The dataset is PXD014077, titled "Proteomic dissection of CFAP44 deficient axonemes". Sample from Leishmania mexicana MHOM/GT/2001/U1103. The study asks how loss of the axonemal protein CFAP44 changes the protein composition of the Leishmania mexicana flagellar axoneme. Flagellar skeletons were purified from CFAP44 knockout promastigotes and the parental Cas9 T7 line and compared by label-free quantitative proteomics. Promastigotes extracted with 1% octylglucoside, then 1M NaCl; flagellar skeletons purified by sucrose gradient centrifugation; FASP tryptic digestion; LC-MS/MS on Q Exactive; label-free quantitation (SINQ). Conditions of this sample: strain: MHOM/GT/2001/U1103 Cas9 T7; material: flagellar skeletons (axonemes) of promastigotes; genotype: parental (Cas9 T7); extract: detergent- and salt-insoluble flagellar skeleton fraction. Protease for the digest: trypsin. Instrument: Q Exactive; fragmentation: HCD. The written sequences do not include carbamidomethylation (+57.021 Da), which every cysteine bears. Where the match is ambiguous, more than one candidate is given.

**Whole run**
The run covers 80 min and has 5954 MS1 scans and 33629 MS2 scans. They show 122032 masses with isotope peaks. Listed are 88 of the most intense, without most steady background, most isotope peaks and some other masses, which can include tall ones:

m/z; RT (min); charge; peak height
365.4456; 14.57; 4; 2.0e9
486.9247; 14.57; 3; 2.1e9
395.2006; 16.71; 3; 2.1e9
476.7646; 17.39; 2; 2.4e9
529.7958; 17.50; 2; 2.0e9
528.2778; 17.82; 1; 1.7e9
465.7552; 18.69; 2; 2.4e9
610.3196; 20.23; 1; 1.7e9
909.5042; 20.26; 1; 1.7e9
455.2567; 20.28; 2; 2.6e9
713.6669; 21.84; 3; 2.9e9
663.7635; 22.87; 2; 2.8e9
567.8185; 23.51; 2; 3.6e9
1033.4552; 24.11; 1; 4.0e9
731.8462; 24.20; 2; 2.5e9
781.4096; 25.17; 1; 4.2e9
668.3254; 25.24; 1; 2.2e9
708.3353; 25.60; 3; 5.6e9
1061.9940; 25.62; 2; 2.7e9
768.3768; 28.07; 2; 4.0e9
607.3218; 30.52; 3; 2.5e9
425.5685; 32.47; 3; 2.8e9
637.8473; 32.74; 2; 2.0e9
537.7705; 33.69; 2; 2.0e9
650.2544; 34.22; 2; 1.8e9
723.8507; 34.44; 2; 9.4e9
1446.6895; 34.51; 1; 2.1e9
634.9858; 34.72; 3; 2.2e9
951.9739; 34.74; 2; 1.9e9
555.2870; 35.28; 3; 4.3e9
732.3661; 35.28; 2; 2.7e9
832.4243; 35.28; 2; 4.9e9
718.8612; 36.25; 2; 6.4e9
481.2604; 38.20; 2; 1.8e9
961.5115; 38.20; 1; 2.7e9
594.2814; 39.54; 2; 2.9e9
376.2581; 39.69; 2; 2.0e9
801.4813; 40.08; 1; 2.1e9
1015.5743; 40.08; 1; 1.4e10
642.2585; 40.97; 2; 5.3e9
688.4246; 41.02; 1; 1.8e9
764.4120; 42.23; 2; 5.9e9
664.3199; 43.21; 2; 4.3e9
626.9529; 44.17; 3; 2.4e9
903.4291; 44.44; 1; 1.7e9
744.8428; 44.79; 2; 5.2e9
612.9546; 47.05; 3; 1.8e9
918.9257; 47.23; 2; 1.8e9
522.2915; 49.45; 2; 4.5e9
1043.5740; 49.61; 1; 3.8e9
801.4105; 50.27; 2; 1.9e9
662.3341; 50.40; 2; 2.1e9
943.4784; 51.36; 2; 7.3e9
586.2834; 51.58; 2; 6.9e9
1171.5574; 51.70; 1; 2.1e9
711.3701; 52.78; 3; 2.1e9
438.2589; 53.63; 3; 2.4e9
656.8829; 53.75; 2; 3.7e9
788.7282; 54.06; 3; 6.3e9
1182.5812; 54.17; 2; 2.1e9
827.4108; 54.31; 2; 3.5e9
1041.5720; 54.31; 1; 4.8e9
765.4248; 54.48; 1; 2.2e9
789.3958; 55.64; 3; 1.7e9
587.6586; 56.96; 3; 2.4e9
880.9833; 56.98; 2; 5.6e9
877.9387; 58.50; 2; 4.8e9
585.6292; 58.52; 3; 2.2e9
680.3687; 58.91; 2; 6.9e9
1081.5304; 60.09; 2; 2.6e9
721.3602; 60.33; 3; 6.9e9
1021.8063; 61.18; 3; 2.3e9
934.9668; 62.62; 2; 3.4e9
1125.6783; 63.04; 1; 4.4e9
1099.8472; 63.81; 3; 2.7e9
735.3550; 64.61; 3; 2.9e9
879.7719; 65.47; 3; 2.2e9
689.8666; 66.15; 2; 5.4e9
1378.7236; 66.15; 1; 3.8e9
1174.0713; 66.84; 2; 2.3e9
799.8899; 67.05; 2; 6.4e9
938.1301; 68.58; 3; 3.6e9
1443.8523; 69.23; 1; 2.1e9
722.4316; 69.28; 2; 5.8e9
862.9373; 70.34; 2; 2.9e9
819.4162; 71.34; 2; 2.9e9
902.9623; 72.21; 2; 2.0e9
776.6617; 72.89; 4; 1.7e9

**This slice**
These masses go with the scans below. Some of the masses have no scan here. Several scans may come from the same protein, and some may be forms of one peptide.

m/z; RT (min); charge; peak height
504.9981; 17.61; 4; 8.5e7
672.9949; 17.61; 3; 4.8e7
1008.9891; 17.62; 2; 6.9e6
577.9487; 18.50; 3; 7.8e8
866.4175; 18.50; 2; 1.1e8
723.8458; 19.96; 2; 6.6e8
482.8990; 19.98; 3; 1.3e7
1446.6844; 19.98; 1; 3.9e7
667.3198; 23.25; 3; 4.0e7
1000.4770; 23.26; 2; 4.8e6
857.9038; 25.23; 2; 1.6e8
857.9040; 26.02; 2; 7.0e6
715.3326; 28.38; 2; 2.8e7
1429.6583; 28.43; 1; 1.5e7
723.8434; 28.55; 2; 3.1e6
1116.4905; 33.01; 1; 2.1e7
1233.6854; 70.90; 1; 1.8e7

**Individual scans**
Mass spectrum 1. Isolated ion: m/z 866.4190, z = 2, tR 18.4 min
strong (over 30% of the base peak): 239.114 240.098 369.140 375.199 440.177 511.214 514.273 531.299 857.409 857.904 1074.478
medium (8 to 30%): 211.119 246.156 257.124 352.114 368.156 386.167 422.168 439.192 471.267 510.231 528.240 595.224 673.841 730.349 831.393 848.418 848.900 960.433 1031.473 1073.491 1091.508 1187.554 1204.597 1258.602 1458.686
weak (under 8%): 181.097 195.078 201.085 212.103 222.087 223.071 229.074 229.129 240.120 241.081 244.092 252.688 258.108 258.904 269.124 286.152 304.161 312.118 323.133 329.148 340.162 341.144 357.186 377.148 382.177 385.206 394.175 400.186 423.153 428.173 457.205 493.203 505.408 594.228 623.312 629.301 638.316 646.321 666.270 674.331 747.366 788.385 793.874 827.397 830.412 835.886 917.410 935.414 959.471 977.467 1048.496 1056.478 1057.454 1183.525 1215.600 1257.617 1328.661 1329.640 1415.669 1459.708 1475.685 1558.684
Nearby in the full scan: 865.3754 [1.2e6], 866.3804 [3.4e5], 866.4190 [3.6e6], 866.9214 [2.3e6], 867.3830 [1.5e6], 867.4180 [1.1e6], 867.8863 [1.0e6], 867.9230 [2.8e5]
What it could be:
#1 QQEAAINETTDARER | 99%
From: Uncharacterized protein (LMXM_22_0730, E9AVQ7)
Annotation:
304.161	y2
531.299	y4
646.321	y5
747.366	y6
848.418	y7
977.467	y8
1091.508	y9
1204.597	y10
638.316	y11 2+
673.841	y12 2+
1475.685	y13
257.124	b2
386.167	b3
457.205	b4
528.240	b5
286.152	y2-H2O
514.273	y4-NH3
629.301	y5-NH3
730.349	y6-NH3
830.412	y7-H2O
831.393	y7-NH3
960.433	y8-NH3
1073.491	y9-H2O
1074.478	y9-NH3
1187.554	y10-NH3
1257.617	y11-H2O
1258.602	y11-NH3
1328.661	y12-H2O
1329.640	y12-NH3
1458.686	y13-NH3
793.874	y14-NH3 2+
239.114	b2-H2O
240.098	b2-NH3
368.156	b3-H2O
369.140	b3-NH3
439.192	b4-H2O
440.177	b4-NH3
510.231	b5-H2O
511.214	b5-NH3
623.312	b6-H2O
1183.525	b11-H2O
229.129	a2
857.409	parent-H2O 2+
857.904	parent-NH3 2+
201.085	internal EA
244.092	internal NE
258.108	internal QE
329.148	internal QEA
357.186	internal ARE
385.206	internal EAAI

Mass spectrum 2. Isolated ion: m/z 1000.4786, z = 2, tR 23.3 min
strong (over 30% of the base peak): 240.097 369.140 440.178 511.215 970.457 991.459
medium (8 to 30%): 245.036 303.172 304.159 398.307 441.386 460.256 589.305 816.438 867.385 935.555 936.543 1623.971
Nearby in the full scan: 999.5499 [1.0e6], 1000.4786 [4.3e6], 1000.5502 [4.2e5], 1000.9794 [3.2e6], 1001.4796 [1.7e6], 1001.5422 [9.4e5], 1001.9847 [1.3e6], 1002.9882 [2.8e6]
What it could be:
#1 (-17.03)-QQEAAINETTDARERER | 99%
From: Uncharacterized protein (LMXM_22_0730, E9AVQ7)
Annotation:
304.159	y2
460.256	y3
589.305	y4
816.438	y6
240.097	b2
369.140	b3
440.178	b4
511.215	b5
867.385	b8
991.459	parent-H2O 2+

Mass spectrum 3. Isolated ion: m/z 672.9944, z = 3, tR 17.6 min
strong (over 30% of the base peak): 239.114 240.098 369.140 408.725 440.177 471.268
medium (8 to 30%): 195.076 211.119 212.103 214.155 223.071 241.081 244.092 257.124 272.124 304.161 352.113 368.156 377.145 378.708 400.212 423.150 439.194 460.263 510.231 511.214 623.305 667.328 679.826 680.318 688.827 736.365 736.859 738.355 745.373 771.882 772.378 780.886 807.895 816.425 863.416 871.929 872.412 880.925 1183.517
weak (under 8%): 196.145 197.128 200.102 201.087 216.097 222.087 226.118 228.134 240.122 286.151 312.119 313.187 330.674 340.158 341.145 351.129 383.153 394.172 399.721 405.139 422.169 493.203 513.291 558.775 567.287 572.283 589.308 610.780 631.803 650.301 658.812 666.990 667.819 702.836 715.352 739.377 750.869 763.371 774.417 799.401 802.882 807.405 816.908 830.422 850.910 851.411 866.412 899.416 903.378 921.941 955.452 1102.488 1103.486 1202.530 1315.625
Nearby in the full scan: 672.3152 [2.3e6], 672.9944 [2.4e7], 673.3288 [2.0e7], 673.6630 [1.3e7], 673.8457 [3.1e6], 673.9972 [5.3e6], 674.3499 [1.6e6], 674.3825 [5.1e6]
Compared with scan 2, this peptide measures about 17.02 Da heavier. The peaks in common include that scan's y2, y3 and y4.
What it could be:
#1 QQEAAINETTDARERER | 99%
From: Uncharacterized protein (LMXM_22_0730, E9AVQ7)
Annotation:
304.161	y2
460.263	y3
589.308	y4
408.725	y6 2+
567.287	y9 2+
631.803	y10 2+
688.827	y11 2+
745.373	y12 2+
780.886	y13 2+
880.925	y15 2+
257.124	b2
921.941	b16 2+
286.151	y2-H2O
572.283	y4-NH3
399.721	y6-H2O 2+
400.212	y6-NH3 2+
558.775	y9-NH3 2+
679.826	y11-H2O 2+
680.318	y11-NH3 2+
736.365	y12-H2O 2+
736.859	y12-NH3 2+
771.882	y13-H2O 2+
772.378	y13-NH3 2+
807.405	y14-H2O 2+
807.895	y14-NH3 2+
871.929	y15-H2O 2+
872.412	y15-NH3 2+
239.114	b2-H2O
240.098	b2-NH3
368.156	b3-H2O
369.140	b3-NH3
439.194	b4-H2O
440.177	b4-NH3
510.231	b5-H2O
511.214	b5-NH3
623.305	b6-H2O
866.412	b8-H2O
1183.517	b11-H2O
666.990	parent-H2O 3+
667.328	parent-NH3 3+
201.087	internal EA
216.097	internal NE-CO
228.134	internal IN
244.092	internal NE
272.124	internal EAA
513.291	internal ARER

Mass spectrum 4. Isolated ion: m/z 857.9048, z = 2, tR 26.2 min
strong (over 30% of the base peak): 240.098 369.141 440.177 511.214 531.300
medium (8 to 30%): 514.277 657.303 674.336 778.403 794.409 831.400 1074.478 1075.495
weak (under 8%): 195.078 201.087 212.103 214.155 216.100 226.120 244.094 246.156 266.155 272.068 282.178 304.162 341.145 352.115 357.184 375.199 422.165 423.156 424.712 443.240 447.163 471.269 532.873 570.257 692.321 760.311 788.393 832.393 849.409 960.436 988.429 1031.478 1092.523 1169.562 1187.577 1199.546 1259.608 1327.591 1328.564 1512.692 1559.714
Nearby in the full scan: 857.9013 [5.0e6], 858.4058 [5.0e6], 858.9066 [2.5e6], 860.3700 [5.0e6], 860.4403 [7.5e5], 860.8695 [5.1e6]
Relative to scan 1, the neutral mass is about 17.03 Da lighter. Shared peaks include scan 1's y2 and y4. Shifted by that mass: scan 1's b2 to 240.098, b3 to 369.141, b4 to 440.177, b5 to 511.214.
What it could be:
#1 (-17.03)-QQEAAINETTDARER | 99%
From: Uncharacterized protein (LMXM_22_0730, E9AVQ7)
Annotation:
304.162	y2
531.300	y4
424.712	y7 2+
240.098	b2
369.141	b3
440.177	b4
511.214	b5
443.240	y3-NH3
514.277	y4-NH3
831.400	y7-NH3
960.436	y8-NH3
1074.478	y9-NH3
352.115	b3-NH3
422.165	b4-H2O
212.103	a2
341.145	a3
201.087	internal EA
216.100	internal NE-CO
244.094	internal NE

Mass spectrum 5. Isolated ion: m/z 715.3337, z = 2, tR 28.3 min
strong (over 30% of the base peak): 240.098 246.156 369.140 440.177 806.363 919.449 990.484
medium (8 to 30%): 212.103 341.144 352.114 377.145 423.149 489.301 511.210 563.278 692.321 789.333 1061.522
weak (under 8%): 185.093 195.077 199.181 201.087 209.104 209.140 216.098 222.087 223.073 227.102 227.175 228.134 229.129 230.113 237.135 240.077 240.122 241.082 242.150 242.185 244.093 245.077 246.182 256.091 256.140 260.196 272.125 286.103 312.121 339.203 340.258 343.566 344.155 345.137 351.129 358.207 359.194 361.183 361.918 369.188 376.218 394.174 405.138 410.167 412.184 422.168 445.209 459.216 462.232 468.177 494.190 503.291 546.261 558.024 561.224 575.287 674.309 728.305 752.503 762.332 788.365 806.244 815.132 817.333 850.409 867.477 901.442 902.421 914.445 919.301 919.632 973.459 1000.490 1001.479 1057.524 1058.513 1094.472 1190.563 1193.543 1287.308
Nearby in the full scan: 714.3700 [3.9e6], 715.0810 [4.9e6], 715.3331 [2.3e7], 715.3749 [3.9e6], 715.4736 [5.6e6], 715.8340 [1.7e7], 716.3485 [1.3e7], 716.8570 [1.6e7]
Relative to scan 4, the neutral mass is about 285.14 Da lighter. Shared peaks include that scan's b2, b3, b4 and b5. Shifted by that mass: scan 4's y4 to 246.156 (y2 here).
What it could be:
#1 (-17.03)-QQEAAINETTDAR | 99%
From: Uncharacterized protein (LMXM_22_0730, E9AVQ7)
Annotation:
246.156	y2
361.183	y3
462.232	y4
563.278	y5
692.321	y6
806.363	y7
919.449	y8
990.484	y9
1061.522	y10
1190.563	y11
240.098	b2
369.140	b3
440.177	b4
511.210	b5
229.129	y2-NH3
344.155	y3-NH3
674.309	y6-H2O
789.333	y7-NH3
901.442	y8-H2O
902.421	y8-NH3
973.459	y9-NH3
222.087	b2-H2O
223.073	b2-NH3
351.129	b3-H2O
352.114	b3-NH3
422.168	b4-H2O
423.149	b4-NH3
494.190	b5-NH3
212.103	a2
341.144	a3
412.184	a4
201.087	internal EA
216.098	internal NE-CO
228.134	internal IN
244.093	internal NE
272.125	internal EAA

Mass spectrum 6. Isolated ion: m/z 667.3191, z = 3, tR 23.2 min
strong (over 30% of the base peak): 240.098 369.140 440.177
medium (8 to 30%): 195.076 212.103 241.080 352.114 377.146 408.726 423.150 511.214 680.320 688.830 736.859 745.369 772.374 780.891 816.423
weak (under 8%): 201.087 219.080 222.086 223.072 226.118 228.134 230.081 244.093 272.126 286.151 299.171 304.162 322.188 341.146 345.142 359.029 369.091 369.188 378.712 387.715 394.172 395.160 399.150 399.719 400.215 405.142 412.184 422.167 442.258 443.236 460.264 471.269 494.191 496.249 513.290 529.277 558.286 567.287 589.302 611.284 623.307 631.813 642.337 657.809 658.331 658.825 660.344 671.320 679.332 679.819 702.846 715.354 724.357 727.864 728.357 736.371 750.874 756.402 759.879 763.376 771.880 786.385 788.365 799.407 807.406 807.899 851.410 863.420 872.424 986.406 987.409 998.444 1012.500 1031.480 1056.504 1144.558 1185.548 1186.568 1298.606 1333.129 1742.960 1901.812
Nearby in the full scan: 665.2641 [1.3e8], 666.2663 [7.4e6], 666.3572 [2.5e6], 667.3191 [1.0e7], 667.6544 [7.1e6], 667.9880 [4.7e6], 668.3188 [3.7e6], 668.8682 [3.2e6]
Same neutral mass as scan 2, at another charge and at about the same time. Recurring here: scan 2's b2, b3, b4, b5, y2, y3 and y4.
What it could be:
#1 (-17.03)-QQEAAINETTDARERER | 98%
From: Uncharacterized protein (LMXM_22_0730, E9AVQ7)
Annotation:
304.162	y2
460.264	y3
589.302	y4
408.726	y6 2+
567.287	y9 2+
631.813	y10 2+
688.830	y11 2+
745.369	y12 2+
780.891	y13 2+
240.098	b2
369.140	b3
440.177	b4
511.214	b5
286.151	y2-H2O
443.236	y3-NH3
399.719	y6-H2O 2+
400.215	y6-NH3 2+
558.286	y9-H2O 2+
679.819	y11-H2O 2+
680.320	y11-NH3 2+
736.371	y12-H2O 2+
736.859	y12-NH3 2+
771.880	y13-H2O 2+
772.374	y13-NH3 2+
807.406	y14-H2O 2+
807.899	y14-NH3 2+
872.424	y15-NH3 2+
222.086	b2-H2O
223.072	b2-NH3
352.114	b3-NH3
422.167	b4-H2O
423.150	b4-NH3
494.191	b5-NH3
212.103	a2
341.146	a3
412.184	a4
201.087	internal EA
228.134	internal IN
244.093	internal NE
272.126	internal EAA
299.171	internal AIN
345.142	internal NET
513.290	internal ARER

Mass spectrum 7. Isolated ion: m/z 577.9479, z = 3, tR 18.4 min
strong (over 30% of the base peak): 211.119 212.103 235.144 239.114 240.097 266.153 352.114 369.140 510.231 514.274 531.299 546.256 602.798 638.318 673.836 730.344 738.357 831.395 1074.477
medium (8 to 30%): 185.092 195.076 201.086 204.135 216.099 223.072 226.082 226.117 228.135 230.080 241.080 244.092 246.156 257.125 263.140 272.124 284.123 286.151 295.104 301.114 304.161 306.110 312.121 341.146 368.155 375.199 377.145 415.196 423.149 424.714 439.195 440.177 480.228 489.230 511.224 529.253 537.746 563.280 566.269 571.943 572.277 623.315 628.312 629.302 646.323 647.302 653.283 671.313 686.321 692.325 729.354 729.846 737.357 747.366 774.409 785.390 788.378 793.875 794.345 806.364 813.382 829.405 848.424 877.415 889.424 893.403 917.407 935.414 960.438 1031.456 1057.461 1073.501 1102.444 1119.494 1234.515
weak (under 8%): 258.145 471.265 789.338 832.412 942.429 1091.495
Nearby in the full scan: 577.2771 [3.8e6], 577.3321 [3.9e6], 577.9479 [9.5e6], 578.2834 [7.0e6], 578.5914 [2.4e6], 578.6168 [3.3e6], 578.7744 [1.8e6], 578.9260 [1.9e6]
The same neutral mass as scan 1, at another charge and at about the same time. The peaks in common include scan 1's y2, y4, y5, y6, y7, y9, y11 2+ and y12 2+.
What it could be:
#1 QQEAAINETTDARER | 99%
From: Uncharacterized protein (LMXM_22_0730, E9AVQ7)
Annotation:
304.161	y2
531.299	y4
266.153	y4 2+
646.323	y5
747.366	y6
848.424	y7
424.714	y7 2+
489.230	y8 2+
1091.495	y9
546.256	y9 2+
602.798	y10 2+
638.318	y11 2+
673.836	y12 2+
738.357	y13 2+
257.125	b2
286.151	y2-H2O
514.274	y4-NH3
628.312	y5-H2O
629.302	y5-NH3
730.344	y6-NH3
831.395	y7-NH3
960.438	y8-NH3
480.228	y8-H2O 2+
1073.501	y9-H2O
1074.477	y9-NH3
537.746	y9-NH3 2+
729.846	y13-NH3 2+
793.875	y14-NH3 2+
239.114	b2-H2O
240.097	b2-NH3
368.155	b3-H2O
369.140	b3-NH3
439.195	b4-H2O
440.177	b4-NH3
510.231	b5-H2O
623.315	b6-H2O
737.357	b7-H2O
571.943	parent-H2O 3+
572.277	parent-NH3 3+
201.086	internal EA
216.099	internal NE-CO
226.082	internal NE-H2O
228.135	internal IN
244.092	internal NE
272.124	internal EAA

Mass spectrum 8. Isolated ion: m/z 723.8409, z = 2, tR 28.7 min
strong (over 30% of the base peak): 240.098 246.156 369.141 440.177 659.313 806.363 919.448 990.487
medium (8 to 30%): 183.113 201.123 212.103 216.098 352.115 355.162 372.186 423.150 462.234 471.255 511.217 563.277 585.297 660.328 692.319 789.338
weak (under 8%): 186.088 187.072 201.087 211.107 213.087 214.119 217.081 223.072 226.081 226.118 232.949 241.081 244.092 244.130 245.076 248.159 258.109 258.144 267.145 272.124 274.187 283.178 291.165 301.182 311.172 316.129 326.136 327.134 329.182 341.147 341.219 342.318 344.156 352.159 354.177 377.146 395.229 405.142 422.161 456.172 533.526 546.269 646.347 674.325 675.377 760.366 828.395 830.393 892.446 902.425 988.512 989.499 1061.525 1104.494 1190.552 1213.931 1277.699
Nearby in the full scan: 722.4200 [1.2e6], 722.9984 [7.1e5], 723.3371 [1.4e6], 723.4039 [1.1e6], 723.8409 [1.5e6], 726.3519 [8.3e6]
Against scan 5, the neutral mass is about 17.01 Da heavier. Shared peaks include scan 5's y4, y5, y6, y7, y8, y9, y10 and y11.
What it could be:
#1 QQEAAINETTDAR | 90%
From: Uncharacterized protein (LMXM_22_0730, E9AVQ7)
Annotation:
246.156	y2
462.234	y4
563.277	y5
692.319	y6
806.363	y7
919.448	y8
990.487	y9
1061.525	y10
1190.552	y11
344.156	y3-NH3
789.338	y7-NH3
902.425	y8-NH3
240.098	b2-NH3
369.141	b3-NH3
440.177	b4-NH3
511.217	b5-NH3
187.072	internal DA
201.087	internal EA
216.098	internal NE-CO
217.081	internal TD
226.081	internal NE-H2O
244.092	internal NE
258.109	internal QE
272.124	internal EAA

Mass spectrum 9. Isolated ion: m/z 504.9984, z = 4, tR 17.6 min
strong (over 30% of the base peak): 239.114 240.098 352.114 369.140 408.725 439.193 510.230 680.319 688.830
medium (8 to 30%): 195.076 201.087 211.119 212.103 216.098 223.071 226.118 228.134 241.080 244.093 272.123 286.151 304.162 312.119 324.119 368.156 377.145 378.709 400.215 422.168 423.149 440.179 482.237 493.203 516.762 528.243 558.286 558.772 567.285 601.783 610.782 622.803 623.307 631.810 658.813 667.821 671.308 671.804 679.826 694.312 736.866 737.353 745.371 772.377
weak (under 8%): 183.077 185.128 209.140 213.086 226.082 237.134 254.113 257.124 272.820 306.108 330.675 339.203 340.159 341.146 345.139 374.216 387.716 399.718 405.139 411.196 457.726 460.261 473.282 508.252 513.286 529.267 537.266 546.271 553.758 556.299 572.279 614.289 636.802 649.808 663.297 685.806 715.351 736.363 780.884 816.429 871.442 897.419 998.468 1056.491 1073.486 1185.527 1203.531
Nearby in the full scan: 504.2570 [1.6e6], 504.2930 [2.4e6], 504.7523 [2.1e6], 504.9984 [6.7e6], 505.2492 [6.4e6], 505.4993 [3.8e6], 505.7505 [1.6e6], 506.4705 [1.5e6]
Same neutral mass as scan 3, in a different charge state and at about the same time. Shared peaks include scan 3's y2, y3, y6 2+, y9 2+, y10 2+, y11 2+, y12 2+ and y13 2+.
What it could be:
#1 QQEAAINETTDARERER | 99%
From: Uncharacterized protein (LMXM_22_0730, E9AVQ7)
Annotation:
304.162	y2
460.261	y3
408.725	y6 2+
272.820	y6 3+
516.762	y8 2+
567.285	y9 2+
631.810	y10 2+
688.830	y11 2+
745.371	y12 2+
780.884	y13 2+
257.124	b2
528.243	b5
286.151	y2-H2O
572.279	y4-NH3
399.718	y6-H2O 2+
400.215	y6-NH3 2+
457.726	y7-NH3 2+
508.252	y8-NH3 2+
558.286	y9-H2O 2+
558.772	y9-NH3 2+
622.803	y10-H2O 2+
679.826	y11-H2O 2+
680.319	y11-NH3 2+
736.363	y12-H2O 2+
736.866	y12-NH3 2+
772.377	y13-NH3 2+
239.114	b2-H2O
240.098	b2-NH3
368.156	b3-H2O
369.140	b3-NH3
439.193	b4-H2O
440.179	b4-NH3
510.230	b5-H2O
623.307	b6-H2O
737.353	b7-H2O
183.077	internal EA-H2O
185.128	internal AI
201.087	internal EA
216.098	internal NE-CO
226.082	internal NE-H2O
228.134	internal IN
244.093	internal NE
254.113	internal EAA-H2O
272.123	internal EAA
345.139	internal NET
513.286	internal ARER

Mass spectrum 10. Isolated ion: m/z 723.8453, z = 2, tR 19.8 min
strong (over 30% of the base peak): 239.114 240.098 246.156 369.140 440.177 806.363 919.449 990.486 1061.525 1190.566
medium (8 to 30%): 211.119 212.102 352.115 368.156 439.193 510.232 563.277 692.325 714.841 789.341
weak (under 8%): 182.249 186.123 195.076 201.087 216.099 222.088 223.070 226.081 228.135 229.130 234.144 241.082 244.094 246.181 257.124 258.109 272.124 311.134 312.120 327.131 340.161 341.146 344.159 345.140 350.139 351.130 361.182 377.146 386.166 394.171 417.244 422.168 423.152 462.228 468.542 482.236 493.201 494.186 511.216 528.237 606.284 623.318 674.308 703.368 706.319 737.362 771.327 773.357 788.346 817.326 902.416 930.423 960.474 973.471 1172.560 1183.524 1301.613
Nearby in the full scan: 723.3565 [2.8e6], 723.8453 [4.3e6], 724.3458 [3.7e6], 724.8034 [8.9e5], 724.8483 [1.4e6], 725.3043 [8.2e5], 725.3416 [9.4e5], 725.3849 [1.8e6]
The same precursor as scan 8, but 9 min earlier. Shared peaks include scan 8's y4, y5, y6, y7, y8, y9, y10 and y11.
What it could be:
#1 QQEAAINETTDAR | 99%
From: Uncharacterized protein (LMXM_22_0730, E9AVQ7)
Annotation:
246.156	y2
361.182	y3
462.228	y4
563.277	y5
692.325	y6
806.363	y7
919.449	y8
990.486	y9
1061.525	y10
1190.566	y11
257.124	b2
386.166	b3
528.237	b5
344.159	y3-NH3
674.308	y6-H2O
788.346	y7-H2O
789.341	y7-NH3
902.416	y8-NH3
1172.560	y11-H2O
239.114	b2-H2O
240.098	b2-NH3
368.156	b3-H2O
369.140	b3-NH3
439.193	b4-H2O
440.177	b4-NH3
510.232	b5-H2O
511.216	b5-NH3
623.318	b6-H2O
737.362	b7-H2O
1183.524	b11-H2O
229.130	a2
714.841	parent-H2O 2+
201.087	internal EA
216.099	internal NE-CO
226.081	internal NE-H2O
228.135	internal IN
244.094	internal NE
258.109	internal QE
272.124	internal EAA
327.131	internal NET-H2O
345.140	internal NET

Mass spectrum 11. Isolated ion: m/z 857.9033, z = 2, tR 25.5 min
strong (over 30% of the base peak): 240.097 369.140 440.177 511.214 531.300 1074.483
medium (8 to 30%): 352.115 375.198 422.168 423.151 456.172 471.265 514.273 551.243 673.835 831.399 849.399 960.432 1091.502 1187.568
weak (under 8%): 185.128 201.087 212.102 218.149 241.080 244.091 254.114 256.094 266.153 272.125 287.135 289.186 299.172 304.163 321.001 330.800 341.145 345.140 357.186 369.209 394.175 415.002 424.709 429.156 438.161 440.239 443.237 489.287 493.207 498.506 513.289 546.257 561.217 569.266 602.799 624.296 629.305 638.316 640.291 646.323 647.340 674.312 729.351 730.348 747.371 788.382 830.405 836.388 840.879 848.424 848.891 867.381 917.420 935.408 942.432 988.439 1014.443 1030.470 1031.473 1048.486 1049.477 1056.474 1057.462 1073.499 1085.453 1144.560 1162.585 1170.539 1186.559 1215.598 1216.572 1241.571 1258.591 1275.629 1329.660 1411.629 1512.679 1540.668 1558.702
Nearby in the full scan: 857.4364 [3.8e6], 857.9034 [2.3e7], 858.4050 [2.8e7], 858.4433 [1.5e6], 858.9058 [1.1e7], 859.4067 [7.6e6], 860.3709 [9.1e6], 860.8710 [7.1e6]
Same precursor as scan 4. The peaks in common include that scan's b2, b3, b4, b5, y2, y4 and y7 2+.
What it could be:
#1 (-17.03)-QQEAAINETTDARER | 99%
From: Uncharacterized protein (LMXM_22_0730, E9AVQ7)
Annotation:
304.163	y2
531.300	y4
646.323	y5
747.371	y6
848.424	y7
424.709	y7 2+
1091.502	y9
546.257	y9 2+
602.799	y10 2+
1275.629	y11
638.316	y11 2+
673.835	y12 2+
240.097	b2
369.140	b3
440.177	b4
511.214	b5
624.296	b6
867.381	b8
1411.629	b13
1540.668	b14
287.135	y2-NH3
443.237	y3-NH3
513.289	y4-H2O
514.273	y4-NH3
629.305	y5-NH3
730.348	y6-NH3
830.405	y7-H2O
831.399	y7-NH3
960.432	y8-NH3
1073.499	y9-H2O
1074.483	y9-NH3
1187.568	y10-NH3
1258.591	y11-NH3
352.115	b3-NH3
422.168	b4-H2O
423.151	b4-NH3
493.207	b5-H2O
212.102	a2
341.145	a3
1512.679	a14
848.891	parent-H2O 2+
849.399	parent-NH3 2+
185.128	internal AI
201.087	internal EA
244.091	internal NE
254.114	internal EAA-H2O
272.125	internal EAA
299.172	internal AIN
345.140	internal NET
357.186	internal ARE

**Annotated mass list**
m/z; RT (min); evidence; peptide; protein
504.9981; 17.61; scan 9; QQEAAINETTDARERER; Uncharacterized protein (E9AVQ7)
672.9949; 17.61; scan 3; QQEAAINETTDARERER; Uncharacterized protein (E9AVQ7)
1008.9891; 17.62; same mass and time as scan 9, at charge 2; QQEAAINETTDARERER; Uncharacterized protein (E9AVQ7)
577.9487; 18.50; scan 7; QQEAAINETTDARER; Uncharacterized protein (E9AVQ7)
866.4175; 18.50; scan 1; QQEAAINETTDARER; Uncharacterized protein (E9AVQ7)
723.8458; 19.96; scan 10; QQEAAINETTDAR; Uncharacterized protein (E9AVQ7)
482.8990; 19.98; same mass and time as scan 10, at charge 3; QQEAAINETTDAR; Uncharacterized protein (E9AVQ7)
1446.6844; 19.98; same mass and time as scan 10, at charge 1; QQEAAINETTDAR; Uncharacterized protein (E9AVQ7)
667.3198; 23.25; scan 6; (-17.03)-QQEAAINETTDARERER; Uncharacterized protein (E9AVQ7)
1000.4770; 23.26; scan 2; (-17.03)-QQEAAINETTDARERER; Uncharacterized protein (E9AVQ7)
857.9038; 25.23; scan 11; (-17.03)-QQEAAINETTDARER; Uncharacterized protein (E9AVQ7)
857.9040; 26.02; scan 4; (-17.03)-QQEAAINETTDARER; Uncharacterized protein (E9AVQ7)
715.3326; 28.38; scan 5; (-17.03)-QQEAAINETTDAR; Uncharacterized protein (E9AVQ7)
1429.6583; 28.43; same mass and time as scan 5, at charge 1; (-17.03)-QQEAAINETTDAR; Uncharacterized protein (E9AVQ7)
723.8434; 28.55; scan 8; QQEAAINETTDAR; Uncharacterized protein (E9AVQ7)
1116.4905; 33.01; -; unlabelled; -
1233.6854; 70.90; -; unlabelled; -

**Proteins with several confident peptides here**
- Scans 1, 2, 3, 4, 5, 6, 7, 8, 9, 10 and 11: 3 peptides of Uncharacterized protein (LMXM_22_0730, E9AVQ7). These scans cover residues 246-262 of its 416 residues.